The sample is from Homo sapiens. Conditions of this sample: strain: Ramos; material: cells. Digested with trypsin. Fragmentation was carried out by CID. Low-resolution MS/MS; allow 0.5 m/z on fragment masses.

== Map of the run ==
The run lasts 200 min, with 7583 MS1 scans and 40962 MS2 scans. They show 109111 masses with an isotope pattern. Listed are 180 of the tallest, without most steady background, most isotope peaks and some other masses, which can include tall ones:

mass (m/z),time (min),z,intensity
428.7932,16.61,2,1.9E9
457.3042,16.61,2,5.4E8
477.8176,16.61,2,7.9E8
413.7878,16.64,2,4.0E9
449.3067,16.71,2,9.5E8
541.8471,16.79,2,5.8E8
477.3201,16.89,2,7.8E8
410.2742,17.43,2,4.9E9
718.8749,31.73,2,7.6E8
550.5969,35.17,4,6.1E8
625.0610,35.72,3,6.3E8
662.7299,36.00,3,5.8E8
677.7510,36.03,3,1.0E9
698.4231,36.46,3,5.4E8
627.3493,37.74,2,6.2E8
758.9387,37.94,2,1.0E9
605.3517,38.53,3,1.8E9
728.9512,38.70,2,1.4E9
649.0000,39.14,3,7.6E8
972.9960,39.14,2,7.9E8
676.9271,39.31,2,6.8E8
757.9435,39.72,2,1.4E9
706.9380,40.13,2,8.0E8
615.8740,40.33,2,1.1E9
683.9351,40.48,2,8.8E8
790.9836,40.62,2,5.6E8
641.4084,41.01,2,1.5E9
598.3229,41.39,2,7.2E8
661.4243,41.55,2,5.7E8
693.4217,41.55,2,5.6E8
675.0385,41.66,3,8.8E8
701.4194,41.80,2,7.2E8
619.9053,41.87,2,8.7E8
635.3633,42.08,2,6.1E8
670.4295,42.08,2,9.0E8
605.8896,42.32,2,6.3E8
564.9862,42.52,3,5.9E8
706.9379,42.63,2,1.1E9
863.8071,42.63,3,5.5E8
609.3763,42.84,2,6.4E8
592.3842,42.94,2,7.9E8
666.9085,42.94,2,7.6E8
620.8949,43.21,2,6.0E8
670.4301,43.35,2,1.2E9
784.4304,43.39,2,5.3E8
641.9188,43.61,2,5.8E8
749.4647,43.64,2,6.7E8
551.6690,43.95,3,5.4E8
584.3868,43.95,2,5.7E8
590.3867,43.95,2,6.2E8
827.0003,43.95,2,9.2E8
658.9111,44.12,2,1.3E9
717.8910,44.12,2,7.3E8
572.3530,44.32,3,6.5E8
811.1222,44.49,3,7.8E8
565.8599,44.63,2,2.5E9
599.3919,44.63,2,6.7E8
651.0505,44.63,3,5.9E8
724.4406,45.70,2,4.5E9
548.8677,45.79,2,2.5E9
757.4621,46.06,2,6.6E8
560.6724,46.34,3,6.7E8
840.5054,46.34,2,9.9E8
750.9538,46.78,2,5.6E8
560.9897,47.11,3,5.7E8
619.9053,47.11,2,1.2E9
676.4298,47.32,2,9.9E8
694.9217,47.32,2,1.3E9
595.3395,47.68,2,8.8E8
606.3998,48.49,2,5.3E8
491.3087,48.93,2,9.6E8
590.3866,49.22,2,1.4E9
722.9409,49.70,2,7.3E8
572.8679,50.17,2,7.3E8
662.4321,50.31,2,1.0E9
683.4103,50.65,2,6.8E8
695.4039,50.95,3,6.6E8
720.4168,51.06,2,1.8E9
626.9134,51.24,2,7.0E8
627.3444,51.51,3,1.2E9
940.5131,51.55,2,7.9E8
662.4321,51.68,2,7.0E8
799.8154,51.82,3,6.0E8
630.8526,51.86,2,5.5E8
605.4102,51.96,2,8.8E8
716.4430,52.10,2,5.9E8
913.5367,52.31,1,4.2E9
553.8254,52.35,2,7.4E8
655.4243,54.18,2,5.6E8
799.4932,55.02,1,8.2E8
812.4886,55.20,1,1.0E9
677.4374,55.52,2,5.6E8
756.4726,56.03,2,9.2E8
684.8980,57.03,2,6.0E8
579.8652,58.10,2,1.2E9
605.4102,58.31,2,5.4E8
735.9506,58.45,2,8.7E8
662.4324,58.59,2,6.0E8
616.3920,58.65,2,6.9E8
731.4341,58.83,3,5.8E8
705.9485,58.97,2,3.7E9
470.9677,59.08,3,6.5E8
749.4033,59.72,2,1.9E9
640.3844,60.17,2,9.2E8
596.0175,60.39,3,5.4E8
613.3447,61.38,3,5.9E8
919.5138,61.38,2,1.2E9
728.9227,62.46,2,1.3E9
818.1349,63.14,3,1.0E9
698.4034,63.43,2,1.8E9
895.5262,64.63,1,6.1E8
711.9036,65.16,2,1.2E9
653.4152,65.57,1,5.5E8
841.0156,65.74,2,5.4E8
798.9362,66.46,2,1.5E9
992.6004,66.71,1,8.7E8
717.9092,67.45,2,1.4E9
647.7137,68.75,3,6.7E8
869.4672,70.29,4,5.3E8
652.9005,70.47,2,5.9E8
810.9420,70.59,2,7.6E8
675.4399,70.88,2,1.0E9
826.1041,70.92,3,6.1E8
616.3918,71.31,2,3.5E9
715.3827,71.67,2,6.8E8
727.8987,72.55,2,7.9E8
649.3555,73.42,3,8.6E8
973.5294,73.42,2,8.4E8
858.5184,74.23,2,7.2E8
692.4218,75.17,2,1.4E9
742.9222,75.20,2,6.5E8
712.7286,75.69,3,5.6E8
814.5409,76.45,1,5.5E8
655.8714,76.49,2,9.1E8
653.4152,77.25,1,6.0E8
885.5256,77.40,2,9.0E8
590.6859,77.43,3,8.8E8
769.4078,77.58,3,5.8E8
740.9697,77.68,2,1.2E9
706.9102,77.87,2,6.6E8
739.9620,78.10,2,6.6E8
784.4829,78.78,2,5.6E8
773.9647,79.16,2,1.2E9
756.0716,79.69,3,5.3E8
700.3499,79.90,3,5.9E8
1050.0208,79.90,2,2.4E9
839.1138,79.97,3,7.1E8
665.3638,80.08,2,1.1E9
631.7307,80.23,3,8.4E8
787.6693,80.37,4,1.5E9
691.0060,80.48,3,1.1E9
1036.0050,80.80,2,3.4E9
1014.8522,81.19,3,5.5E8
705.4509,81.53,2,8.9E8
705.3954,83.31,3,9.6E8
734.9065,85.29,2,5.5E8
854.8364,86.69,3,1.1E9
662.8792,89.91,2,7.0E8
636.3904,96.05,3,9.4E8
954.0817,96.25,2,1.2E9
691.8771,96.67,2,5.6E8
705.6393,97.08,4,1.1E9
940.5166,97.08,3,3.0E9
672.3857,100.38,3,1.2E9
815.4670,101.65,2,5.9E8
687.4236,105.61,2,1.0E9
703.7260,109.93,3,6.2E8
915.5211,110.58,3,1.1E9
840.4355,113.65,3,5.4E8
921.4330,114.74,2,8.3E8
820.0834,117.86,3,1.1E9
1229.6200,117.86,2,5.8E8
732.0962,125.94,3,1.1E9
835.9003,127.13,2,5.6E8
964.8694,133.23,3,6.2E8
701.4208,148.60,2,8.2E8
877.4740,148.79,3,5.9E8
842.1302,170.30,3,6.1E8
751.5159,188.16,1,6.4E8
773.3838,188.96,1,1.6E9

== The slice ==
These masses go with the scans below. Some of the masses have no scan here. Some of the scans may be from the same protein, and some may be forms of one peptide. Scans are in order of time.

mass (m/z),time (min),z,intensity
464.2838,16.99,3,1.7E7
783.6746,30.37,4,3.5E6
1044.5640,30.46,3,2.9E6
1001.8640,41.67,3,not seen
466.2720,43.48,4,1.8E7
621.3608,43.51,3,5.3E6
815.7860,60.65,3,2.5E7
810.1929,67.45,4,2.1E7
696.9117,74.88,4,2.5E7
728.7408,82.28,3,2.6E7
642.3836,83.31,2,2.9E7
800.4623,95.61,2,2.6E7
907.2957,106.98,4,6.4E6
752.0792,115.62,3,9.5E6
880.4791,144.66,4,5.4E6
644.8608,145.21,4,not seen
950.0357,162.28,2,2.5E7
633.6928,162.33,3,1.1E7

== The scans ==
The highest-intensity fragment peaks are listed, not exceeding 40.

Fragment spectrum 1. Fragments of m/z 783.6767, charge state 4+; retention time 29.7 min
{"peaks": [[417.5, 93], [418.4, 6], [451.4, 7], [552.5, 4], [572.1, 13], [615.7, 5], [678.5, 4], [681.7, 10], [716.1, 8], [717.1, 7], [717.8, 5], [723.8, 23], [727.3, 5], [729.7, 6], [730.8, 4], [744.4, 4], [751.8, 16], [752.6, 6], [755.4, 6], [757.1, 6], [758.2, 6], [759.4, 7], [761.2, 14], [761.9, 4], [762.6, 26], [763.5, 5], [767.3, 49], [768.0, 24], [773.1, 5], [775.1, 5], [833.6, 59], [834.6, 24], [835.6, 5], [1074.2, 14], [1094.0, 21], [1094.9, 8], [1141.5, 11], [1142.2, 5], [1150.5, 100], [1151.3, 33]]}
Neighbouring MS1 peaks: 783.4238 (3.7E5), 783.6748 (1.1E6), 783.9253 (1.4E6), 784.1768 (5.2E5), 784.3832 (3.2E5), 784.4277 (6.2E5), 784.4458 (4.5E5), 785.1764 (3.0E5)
Likeliest peptide: K(+304.21)TGSPGGPGVSGGSPAGGAGGGSSGLPPSTK(+304.21)
Posterior probability: 0.80
Other possibilities: (+304.21)-KTGSPGGPGVSGGSPAGGAGGGSSGLPPSTK(+304.21) [0.10]
These differ only in where the modification sits.
Protein: Cytoplasmic dynein 1 light intermediate chain 1 (DYNC1LI1, Q9Y6G9)
Fragment matches (first sequence):
451.4 → y1
552.5 → y2
572.1 → b10^2
678.5 → b4
716.1 → b14^2
767.3 → y15^2
833.6 → y5
834.6 → y5 M+1
1094.0 → b25^2
1150.5 → y25^2 or b26^2

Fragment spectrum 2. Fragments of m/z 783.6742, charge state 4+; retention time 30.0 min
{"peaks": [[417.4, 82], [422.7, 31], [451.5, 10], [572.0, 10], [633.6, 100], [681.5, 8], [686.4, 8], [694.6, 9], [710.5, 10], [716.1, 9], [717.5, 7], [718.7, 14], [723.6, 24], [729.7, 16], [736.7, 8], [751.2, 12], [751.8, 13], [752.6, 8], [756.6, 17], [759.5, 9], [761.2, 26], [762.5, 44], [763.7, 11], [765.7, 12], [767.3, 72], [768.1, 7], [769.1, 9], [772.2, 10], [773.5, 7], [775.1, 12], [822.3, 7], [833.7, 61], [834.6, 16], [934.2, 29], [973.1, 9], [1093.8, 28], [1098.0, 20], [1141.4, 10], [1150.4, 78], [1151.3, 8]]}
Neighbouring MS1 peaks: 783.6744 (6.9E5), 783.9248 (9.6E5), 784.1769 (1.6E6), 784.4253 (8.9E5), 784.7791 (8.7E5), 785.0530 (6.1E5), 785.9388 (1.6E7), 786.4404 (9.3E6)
Likeliest peptide: K(+304.21)TGSPGGPGVSGGSPAGGAGGGSSGLPPSTK(+304.21)
Posterior probability: 0.80
Other possibilities: (+304.21)-KTGSPGGPGVSGGSPAGGAGGGSSGLPPSTK(+304.21) [0.10]
These differ only in where the modification sits.
Protein: Cytoplasmic dynein 1 light intermediate chain 1 (DYNC1LI1, Q9Y6G9)
Fragment matches (first sequence):
451.5 → y1
572.0 → b10^2
710.5 → y13^2
716.1 → b14^2
718.7 → y4-18
736.7 → y4
767.3 → y15^2
833.7 → y5
834.6 → y5 M+1
1093.8 → b25^2
1141.4 → b26-18^2
1150.4 → b26^2

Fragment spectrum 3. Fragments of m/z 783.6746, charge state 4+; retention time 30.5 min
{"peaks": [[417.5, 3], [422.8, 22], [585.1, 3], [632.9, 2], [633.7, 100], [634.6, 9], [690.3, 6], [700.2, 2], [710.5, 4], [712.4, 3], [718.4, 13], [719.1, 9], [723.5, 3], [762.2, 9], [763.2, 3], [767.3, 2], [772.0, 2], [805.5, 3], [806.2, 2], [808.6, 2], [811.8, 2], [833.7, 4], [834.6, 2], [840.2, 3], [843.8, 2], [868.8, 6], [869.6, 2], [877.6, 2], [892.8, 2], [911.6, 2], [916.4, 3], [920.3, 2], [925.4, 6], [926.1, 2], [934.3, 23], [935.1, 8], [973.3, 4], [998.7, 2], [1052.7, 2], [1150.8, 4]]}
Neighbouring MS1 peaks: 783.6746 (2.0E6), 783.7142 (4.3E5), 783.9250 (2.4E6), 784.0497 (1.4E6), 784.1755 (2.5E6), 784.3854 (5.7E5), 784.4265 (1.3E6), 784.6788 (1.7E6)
Likeliest peptide: TGSPGGPGVSGGSPAGGAGGGSSGLPPSTK(+304.21)K(+304.21)
Posterior probability: 0.90
Other possibilities: nothing close
Protein: Cytoplasmic dynein 1 light intermediate chain 1 (DYNC1LI1, Q9Y6G9)
Fragment matches:
585.1 → y5^2
633.7 → y6^2
710.5 → b9
718.4 → y8^2
762.2 → b21^2 or y9^2
877.6 → b24^2
934.3 → b25^2
998.7 → b13
1150.8 → y5-18

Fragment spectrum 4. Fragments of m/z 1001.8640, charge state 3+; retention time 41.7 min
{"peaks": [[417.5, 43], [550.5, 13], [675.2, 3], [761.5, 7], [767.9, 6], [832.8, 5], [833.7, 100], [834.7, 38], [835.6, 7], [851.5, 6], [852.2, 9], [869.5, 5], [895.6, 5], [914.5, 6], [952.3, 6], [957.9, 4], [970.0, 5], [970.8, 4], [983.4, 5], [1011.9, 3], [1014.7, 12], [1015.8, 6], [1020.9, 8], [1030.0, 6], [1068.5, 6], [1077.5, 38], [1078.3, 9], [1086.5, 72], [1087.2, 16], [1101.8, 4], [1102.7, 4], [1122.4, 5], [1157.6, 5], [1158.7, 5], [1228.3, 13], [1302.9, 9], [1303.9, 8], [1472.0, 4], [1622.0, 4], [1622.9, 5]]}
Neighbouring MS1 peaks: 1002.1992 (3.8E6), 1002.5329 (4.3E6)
Likeliest peptide: (+304.21)-TGSPGGPGVSGGSPAGGAGGGSSGLPPSTK(+304.21)
Posterior probability: 0.90
Other possibilities: nothing close
Protein: Cytoplasmic dynein 1 light intermediate chain 1 (DYNC1LI1, Q9Y6G9)
Fragment matches:
417.5 → y5^2
550.5 → b3
675.2 → y12^2
761.5 → b6
833.7 → y5
834.7 → y5 M+1
851.5 → y17^2
952.3 → y20^2
957.9 → b22^2
1014.7 → b9
1015.8 → b9 M+1
1020.9 → b24-18^2
1077.5 → b25-18^2
1086.5 → b25^2
1101.8 → b10
1122.4 → y24^2
1302.9 → b13
1303.9 → b13 M+1

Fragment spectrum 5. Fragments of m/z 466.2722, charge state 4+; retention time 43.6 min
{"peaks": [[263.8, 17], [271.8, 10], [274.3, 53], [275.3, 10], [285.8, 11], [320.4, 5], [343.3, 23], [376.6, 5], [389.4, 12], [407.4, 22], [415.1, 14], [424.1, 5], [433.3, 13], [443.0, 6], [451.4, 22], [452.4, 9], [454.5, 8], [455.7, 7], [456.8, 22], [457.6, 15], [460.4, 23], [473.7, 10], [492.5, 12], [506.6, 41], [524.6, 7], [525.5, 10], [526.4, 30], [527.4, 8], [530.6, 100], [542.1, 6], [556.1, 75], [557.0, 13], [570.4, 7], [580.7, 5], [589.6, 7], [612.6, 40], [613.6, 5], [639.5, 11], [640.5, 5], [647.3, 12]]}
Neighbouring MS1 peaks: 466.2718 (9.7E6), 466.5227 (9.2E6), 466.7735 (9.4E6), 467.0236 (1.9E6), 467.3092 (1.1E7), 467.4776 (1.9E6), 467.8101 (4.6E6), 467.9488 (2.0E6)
Likeliest peptide: (+304.21)-AGHDQVVVLLHDVR
Posterior probability: 0.99
Other possibilities: nothing close
Protein: Cytochrome b-245 chaperone 1 (CYBC1, Q9BQA9)
Fragment matches:
263.8 → y4^2
274.3 → y2
285.8 → b3^2
320.4 → y5^2
343.3 → b4^2
389.4 → y3
407.4 → b5^2
433.3 → b2
506.6 → b7^2
525.5 → y9^2
526.4 → y4
527.4 → y4 M+1
530.6 → b12^3
556.1 → b8^2
570.4 → b3
589.6 → y10^2
612.6 → b9^2
639.5 → y5
640.5 → y5 M+1
647.3 → y11^2

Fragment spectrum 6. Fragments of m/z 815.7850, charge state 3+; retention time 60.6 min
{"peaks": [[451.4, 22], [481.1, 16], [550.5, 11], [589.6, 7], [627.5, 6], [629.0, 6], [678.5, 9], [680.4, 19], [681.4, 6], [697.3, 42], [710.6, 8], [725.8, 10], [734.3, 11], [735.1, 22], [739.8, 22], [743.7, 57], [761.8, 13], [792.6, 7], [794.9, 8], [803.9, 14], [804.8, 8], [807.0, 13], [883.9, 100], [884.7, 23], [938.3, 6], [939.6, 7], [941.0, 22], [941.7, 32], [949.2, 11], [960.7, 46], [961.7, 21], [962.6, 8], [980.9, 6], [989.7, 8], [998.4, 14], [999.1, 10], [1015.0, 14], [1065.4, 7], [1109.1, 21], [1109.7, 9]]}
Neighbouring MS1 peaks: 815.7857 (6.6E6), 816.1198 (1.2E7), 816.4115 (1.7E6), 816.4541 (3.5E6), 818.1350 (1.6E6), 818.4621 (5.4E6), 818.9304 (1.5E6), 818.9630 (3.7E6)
Likeliest peptide: TQSTFDPFEK(+304.21)PANQVK(+304.21)
Posterior probability: 0.99
Other possibilities: nothing close
Protein: Cyclin-dependent kinase 14 (CDK14, O94921)
Fragment matches:
451.4 → y1
481.1 → y6^2
550.5 → y2
589.6 → y10^3
678.5 → y3
680.4 → b6
681.4 → b6 M+1
697.3 → y7^2
710.6 → y13^3
739.8 → y14^3
743.7 → b10^2
761.8 → y8^2
792.6 → y4
883.9 → y10^2
939.6 → b14-18^2
941.0 → y11^2
960.7 → y6
961.7 → y6 M+1
998.4 → b15^2
1015.0 → y12^2
1065.4 → y13^2
1109.1 → y14^2

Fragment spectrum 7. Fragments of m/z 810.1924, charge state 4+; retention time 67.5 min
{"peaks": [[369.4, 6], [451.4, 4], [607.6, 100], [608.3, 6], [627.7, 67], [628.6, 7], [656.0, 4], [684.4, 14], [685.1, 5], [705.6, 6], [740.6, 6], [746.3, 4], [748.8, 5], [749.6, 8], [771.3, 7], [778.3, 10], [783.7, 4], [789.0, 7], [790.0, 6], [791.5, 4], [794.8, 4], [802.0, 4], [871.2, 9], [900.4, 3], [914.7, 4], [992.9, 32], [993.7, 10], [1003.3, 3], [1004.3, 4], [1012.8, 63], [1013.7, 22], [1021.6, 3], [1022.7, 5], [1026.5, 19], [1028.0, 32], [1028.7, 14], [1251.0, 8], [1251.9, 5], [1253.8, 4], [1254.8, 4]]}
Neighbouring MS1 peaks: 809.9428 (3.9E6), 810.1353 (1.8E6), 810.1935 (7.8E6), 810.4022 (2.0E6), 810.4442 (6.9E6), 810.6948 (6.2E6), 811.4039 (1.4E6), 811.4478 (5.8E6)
Likeliest peptide: (+304.21)-K(+304.21)PTYDPVSEDQDPLSSDFK(+304.21)R via the M+1 peak
Posterior probability: 0.95
Other possibilities: nothing close
Protein: Activated CDC42 kinase 1 (TNK2, Q07912)
Fragment matches:
369.4 → b1^2
607.6 → y2 or b5^2
627.7 → y8^2
656.0 → b6^2
685.1 → y9^2
705.6 → b7^2
871.2 → b10^2 or y12^2
914.7 → y13^2
992.9 → b12^2
1012.8 → y15^2
1026.5 → y6-17
1253.8 → y8
1254.8 → y8 M+1

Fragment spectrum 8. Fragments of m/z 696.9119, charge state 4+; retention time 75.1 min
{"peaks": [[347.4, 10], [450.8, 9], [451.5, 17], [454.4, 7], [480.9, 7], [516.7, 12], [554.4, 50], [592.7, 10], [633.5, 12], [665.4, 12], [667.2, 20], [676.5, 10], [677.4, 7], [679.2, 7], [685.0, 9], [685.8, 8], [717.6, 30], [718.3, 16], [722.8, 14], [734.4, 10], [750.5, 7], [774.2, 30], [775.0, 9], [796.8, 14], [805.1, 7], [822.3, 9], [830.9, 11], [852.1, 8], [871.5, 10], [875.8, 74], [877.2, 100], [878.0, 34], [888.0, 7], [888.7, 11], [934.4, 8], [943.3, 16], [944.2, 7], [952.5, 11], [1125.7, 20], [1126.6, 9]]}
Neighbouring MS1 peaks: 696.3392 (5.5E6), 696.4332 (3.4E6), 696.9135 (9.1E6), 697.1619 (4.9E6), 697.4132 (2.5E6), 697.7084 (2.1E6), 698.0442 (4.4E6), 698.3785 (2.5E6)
Likeliest peptide: (+304.21)-AEDNFEDIITK(+304.21)PPVRK(+304.21)
Posterior probability: 0.99
Other possibilities: nothing close
Protein: Cytoplasmic dynein 1 light intermediate chain 1 (DYNC1LI1, Q9Y6G9)
Fragment matches:
451.5 → y1
516.7 → y8^3
554.4 → y9^3
592.7 → y10^3
676.5 → b9^2
717.6 → y7^2
722.8 → y13^3
734.4 → b4
774.2 → y8^2
830.9 → y9^2
888.0 → y10^2
934.4 → b11-18^2
943.3 → b11^2
1125.7 → b7
1126.6 → b7 M+1

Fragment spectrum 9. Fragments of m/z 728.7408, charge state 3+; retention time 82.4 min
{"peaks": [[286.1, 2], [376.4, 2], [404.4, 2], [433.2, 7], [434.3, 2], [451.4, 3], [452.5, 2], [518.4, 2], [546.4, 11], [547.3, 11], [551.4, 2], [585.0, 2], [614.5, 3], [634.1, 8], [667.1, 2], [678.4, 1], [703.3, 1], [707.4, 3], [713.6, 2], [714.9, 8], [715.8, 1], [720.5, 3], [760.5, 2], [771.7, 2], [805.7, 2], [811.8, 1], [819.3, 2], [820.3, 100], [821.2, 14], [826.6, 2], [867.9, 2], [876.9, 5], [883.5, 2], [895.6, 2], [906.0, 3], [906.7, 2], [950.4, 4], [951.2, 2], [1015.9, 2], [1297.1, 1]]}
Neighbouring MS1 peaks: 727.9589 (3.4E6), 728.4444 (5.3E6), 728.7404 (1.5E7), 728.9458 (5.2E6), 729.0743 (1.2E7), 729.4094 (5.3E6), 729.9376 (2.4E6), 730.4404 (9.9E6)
Likeliest peptide: DAVFIPAGWDNDK(+304.21)K(+304.21)
Posterior probability: 0.99
Other possibilities: nothing close
Protein: Cytoplasmic dynein 1 light intermediate chain 1 (DYNC1LI1, Q9Y6G9)
Fragment matches:
433.2 → b4
434.3 → b4 M+1
451.4 → y1
518.4 → a5
546.4 → b5
614.5 → y5^2
634.1 → y11^3
667.1 → y12^3
707.4 → y6^2
820.3 → y9^2
876.9 → y10^2
950.4 → y11^2

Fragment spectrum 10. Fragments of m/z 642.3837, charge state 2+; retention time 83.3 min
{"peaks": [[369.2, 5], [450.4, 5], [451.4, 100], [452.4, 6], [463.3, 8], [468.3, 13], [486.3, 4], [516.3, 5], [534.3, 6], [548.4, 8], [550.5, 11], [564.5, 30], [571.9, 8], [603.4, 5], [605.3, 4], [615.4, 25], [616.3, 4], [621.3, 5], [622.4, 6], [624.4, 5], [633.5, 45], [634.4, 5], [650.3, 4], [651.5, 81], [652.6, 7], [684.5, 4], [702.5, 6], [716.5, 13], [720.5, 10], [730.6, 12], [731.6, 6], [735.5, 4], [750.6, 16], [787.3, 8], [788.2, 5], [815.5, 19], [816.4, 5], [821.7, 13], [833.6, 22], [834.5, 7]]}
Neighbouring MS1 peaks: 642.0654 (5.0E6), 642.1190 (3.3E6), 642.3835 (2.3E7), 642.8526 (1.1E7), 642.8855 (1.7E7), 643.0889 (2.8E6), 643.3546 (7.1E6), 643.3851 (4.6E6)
Likeliest peptide: FSLDAVSLK(+304.21)
Posterior probability: 0.99
Other possibilities: nothing close
Protein: Cytoplasmic dynein 1 light intermediate chain 1 (DYNC1LI1, Q9Y6G9)
Fragment matches:
451.4 → y1
452.4 → y1 M+1
463.3 → b4
534.3 → b5
564.5 → y2
615.4 → b6-18
616.3 → b6-18 M+1
651.5 → y3
652.6 → y3 M+1
702.5 → b7-18
720.5 → b7
750.6 → y4
815.5 → b8-18
816.4 → b8-18 M+1
821.7 → y5
833.6 → b8
834.5 → b8 M+1

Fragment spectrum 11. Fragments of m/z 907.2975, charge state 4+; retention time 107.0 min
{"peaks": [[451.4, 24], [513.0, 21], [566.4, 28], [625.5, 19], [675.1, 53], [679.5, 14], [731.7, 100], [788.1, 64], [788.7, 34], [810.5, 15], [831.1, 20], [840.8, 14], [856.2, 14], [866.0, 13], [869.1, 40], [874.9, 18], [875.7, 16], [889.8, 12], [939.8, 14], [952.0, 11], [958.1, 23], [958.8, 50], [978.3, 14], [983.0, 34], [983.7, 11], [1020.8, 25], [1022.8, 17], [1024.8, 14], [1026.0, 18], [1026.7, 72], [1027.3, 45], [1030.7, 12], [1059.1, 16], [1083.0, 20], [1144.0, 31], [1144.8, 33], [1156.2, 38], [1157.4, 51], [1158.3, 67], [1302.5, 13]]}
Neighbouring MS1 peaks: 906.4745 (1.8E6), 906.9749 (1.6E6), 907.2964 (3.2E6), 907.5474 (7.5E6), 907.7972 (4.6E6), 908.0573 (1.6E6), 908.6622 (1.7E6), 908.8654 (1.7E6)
Likeliest peptide: (+304.21)-K(+304.21)ESAPQVLLPEEEK(+304.21)IIVEETK(+304.21)
Posterior probability: 0.99
Other possibilities: nothing close
Protein: Isoform 1 of Rho guanine nucleotide exchange factor 7 (ARHGEF7, Q14155-1) (or a close relative)
Fragment matches:
451.4 → y1
513.0 → b4^2
625.5 → b6^2
675.1 → b7^2
731.7 → b8^2
788.1 → b9^2
810.5 → y4
869.1 → b15^3
939.8 → b17^3
978.3 → y11^2
983.0 → b18^3
1022.8 → y6
1024.8 → b4
1026.7 → y12^2
1083.0 → y13^2

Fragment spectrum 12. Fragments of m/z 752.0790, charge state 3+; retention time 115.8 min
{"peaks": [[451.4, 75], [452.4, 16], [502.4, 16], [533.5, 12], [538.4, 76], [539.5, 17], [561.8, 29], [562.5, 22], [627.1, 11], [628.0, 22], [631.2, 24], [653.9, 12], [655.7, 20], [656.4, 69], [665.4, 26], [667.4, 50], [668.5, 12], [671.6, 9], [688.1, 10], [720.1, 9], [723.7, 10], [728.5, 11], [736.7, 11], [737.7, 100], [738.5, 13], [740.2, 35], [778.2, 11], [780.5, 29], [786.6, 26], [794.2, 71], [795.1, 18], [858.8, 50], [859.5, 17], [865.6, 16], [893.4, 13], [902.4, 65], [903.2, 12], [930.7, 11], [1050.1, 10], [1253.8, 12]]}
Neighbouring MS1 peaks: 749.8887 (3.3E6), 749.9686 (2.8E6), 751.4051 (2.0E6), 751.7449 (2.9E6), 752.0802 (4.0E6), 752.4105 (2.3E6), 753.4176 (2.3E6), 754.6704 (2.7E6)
Likeliest peptide: (+304.21)-YAVQVAEGMGYLESK(+304.21) via the M+1 peak
Posterior probability: 0.99
Other possibilities: nothing close
Protein: Activated CDC42 kinase 1 (TNK2, Q07912)
Fragment matches:
451.4 → y1
452.4 → y1 M+1
533.5 → b7^2
538.4 → y2
539.5 → y2 M+1
561.8 → b8^2
667.4 → y3
668.5 → y3 M+1
728.5 → b11-18^2
737.7 → b11^2
780.5 → y4
794.2 → b12^2
858.8 → b13^2
865.6 → b5
902.4 → b14^2
1253.8 → b9

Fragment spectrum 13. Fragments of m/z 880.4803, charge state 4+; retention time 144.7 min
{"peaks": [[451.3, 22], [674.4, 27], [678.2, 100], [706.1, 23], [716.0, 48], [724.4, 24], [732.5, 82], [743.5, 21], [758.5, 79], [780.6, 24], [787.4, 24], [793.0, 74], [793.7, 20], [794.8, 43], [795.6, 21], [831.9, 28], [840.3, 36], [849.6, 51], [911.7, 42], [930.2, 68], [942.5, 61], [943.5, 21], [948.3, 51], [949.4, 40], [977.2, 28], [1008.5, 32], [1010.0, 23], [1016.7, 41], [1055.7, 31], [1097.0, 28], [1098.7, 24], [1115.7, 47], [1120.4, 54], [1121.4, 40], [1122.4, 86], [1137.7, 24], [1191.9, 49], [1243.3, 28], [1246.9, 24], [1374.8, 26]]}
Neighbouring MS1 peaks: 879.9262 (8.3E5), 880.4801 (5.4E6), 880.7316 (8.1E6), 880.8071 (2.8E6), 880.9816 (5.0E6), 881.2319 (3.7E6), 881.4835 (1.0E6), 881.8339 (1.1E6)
Likeliest peptide: (+304.21)-ALQDFEEPDK(+304.21)LHIQMNDVITVIEGR
Posterior probability: 0.99
Other possibilities: nothing close
Protein: Activated CDC42 kinase 1 (TNK2, Q07912)
Fragment matches:
674.4 → y6
678.2 → b12^3
716.0 → b13^3
724.4 → y16^3
732.5 → b4
758.5 → b14^3
787.4 → y7
794.8 → y18^3
840.3 → b16^3
911.7 → b18^3
930.2 → y21^3
948.3 → b11^2
1008.5 → b6
1016.7 → b12^2
1097.0 → b23^3
1098.7 → y10-17
1115.7 → y10
1191.9 → y18^2
1246.9 → y11
1374.8 → y12

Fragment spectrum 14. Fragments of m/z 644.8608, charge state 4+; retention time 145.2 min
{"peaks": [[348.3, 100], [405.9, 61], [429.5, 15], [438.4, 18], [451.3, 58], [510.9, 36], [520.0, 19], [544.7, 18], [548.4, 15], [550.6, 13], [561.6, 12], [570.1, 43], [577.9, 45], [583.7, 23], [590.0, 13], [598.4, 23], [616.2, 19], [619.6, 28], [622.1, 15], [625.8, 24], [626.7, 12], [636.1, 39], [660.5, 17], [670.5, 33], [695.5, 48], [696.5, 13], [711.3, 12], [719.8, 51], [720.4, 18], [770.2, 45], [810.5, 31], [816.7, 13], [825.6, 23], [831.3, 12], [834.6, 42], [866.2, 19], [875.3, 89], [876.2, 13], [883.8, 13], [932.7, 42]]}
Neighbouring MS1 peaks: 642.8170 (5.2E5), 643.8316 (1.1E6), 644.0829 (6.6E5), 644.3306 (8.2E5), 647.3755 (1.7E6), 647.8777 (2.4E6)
Likeliest peptide: (+304.21)-EIINTYTEAVQTVDPFK(+304.21)
Posterior probability: 0.99
Other possibilities: nothing close
Protein: Pre-mRNA-splicing factor SYF1 (XAB2, Q9HCS7)
Fragment matches:
348.3 → y3^2
405.9 → y4^2
451.3 → y1
520.0 → b6^2
598.4 → y2
619.6 → y8^2
625.8 → b8-18^2
660.5 → b3
670.5 → b9^2
695.5 → y3
696.5 → y3 M+1
719.8 → b10^2 or y10^2
770.2 → y11^2
810.5 → y4
825.6 → b12-18^2
834.6 → b12^2
932.7 → b14-18^2

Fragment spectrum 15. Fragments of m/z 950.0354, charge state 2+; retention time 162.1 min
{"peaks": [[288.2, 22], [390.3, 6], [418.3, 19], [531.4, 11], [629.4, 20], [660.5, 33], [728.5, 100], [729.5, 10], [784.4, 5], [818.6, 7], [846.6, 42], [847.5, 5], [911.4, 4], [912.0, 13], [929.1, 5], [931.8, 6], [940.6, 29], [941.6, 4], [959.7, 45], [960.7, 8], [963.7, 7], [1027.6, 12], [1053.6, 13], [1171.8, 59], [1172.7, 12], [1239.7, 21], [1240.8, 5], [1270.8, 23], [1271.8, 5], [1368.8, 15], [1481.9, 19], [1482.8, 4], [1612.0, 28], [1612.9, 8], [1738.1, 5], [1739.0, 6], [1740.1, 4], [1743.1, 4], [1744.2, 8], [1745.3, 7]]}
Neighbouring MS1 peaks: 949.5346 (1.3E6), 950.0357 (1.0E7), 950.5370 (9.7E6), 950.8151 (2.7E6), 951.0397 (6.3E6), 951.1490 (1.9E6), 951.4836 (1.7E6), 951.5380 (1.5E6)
Likeliest peptide: (+304.21)-LLEWLPDVPEDIR
Posterior probability: 0.99
Other possibilities: nothing close
Protein: Patatin-like phospholipase domain-containing protein 2 (PNPLA2, Q96AD5)
Fragment matches:
288.2 → y2
390.3 → a1
418.3 → b1
531.4 → b2
629.4 → y5
660.5 → b3
728.5 → y6
729.5 → y6 M+1
818.6 → a4
846.6 → b4
847.5 → b4 M+1
931.8 → a5
940.6 → y8
959.7 → b5
960.7 → b5 M+1
1053.6 → y9
1171.8 → b7
1172.7 → b7 M+1
1239.7 → y10
1240.8 → y10 M+1
1270.8 → b8
1271.8 → b8 M+1
1368.8 → y11
1481.9 → y12
1482.8 → y12 M+1
1612.0 → b11
1612.9 → b11 M+1

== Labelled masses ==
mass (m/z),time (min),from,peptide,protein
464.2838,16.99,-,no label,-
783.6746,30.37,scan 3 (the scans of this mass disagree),TGSPGGPGVSGGSPAGGAGGGSSGLPPSTK(+304.21)K(+304.21),DYNC1LI1
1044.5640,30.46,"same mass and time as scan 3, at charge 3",TGSPGGPGVSGGSPAGGAGGGSSGLPPSTK(+304.21)K(+304.21),DYNC1LI1
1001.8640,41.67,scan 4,(+304.21)-TGSPGGPGVSGGSPAGGAGGGSSGLPPSTK(+304.21),DYNC1LI1
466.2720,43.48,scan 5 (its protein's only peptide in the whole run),(+304.21)-AGHDQVVVLLHDVR,CYBC1 (rests on one peptide)
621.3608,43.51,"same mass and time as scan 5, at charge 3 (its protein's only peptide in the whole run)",(+304.21)-AGHDQVVVLLHDVR,CYBC1 (rests on one peptide)
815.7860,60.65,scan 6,TQSTFDPFEK(+304.21)PANQVK(+304.21),CDK14
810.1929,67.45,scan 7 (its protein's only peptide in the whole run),(+304.21)-K(+304.21)PTYDPVSEDQDPLSSDFK(+304.21)R via the M+1 peak,TNK2 (rests on one peptide)
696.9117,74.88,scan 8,(+304.21)-AEDNFEDIITK(+304.21)PPVRK(+304.21),DYNC1LI1
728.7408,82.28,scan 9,DAVFIPAGWDNDK(+304.21)K(+304.21),DYNC1LI1
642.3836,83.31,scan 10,FSLDAVSLK(+304.21),DYNC1LI1
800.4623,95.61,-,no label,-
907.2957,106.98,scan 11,(+304.21)-K(+304.21)ESAPQVLLPEEEK(+304.21)IIVEETK(+304.21),ARHGEF7 (or a close relative)
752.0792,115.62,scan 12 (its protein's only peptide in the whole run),(+304.21)-YAVQVAEGMGYLESK(+304.21) via the M+1 peak,TNK2 (rests on one peptide)
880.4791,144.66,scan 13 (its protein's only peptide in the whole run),(+304.21)-ALQDFEEPDK(+304.21)LHIQMNDVITVIEGR,TNK2 (rests on one peptide)
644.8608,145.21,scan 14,(+304.21)-EIINTYTEAVQTVDPFK(+304.21),XAB2
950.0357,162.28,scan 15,(+304.21)-LLEWLPDVPEDIR,PNPLA2
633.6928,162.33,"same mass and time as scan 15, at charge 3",(+304.21)-LLEWLPDVPEDIR,PNPLA2

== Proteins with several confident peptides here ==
- Scans 1, 2, 3, 4, 8, 9 and 10: 6 peptides of Cytoplasmic dynein 1 light intermediate chain 1 (DYNC1LI1, Q9Y6G9). These scans cover residues 134-142, 319-332, 345-360 and 455-486 of its 523 residues.
- Scans 7, 12 and 13: 3 peptides of Activated CDC42 kinase 1 (TNK2, Q07912). These scans cover residues 232-246, 395-419 and 515-534 of its 1038 residues.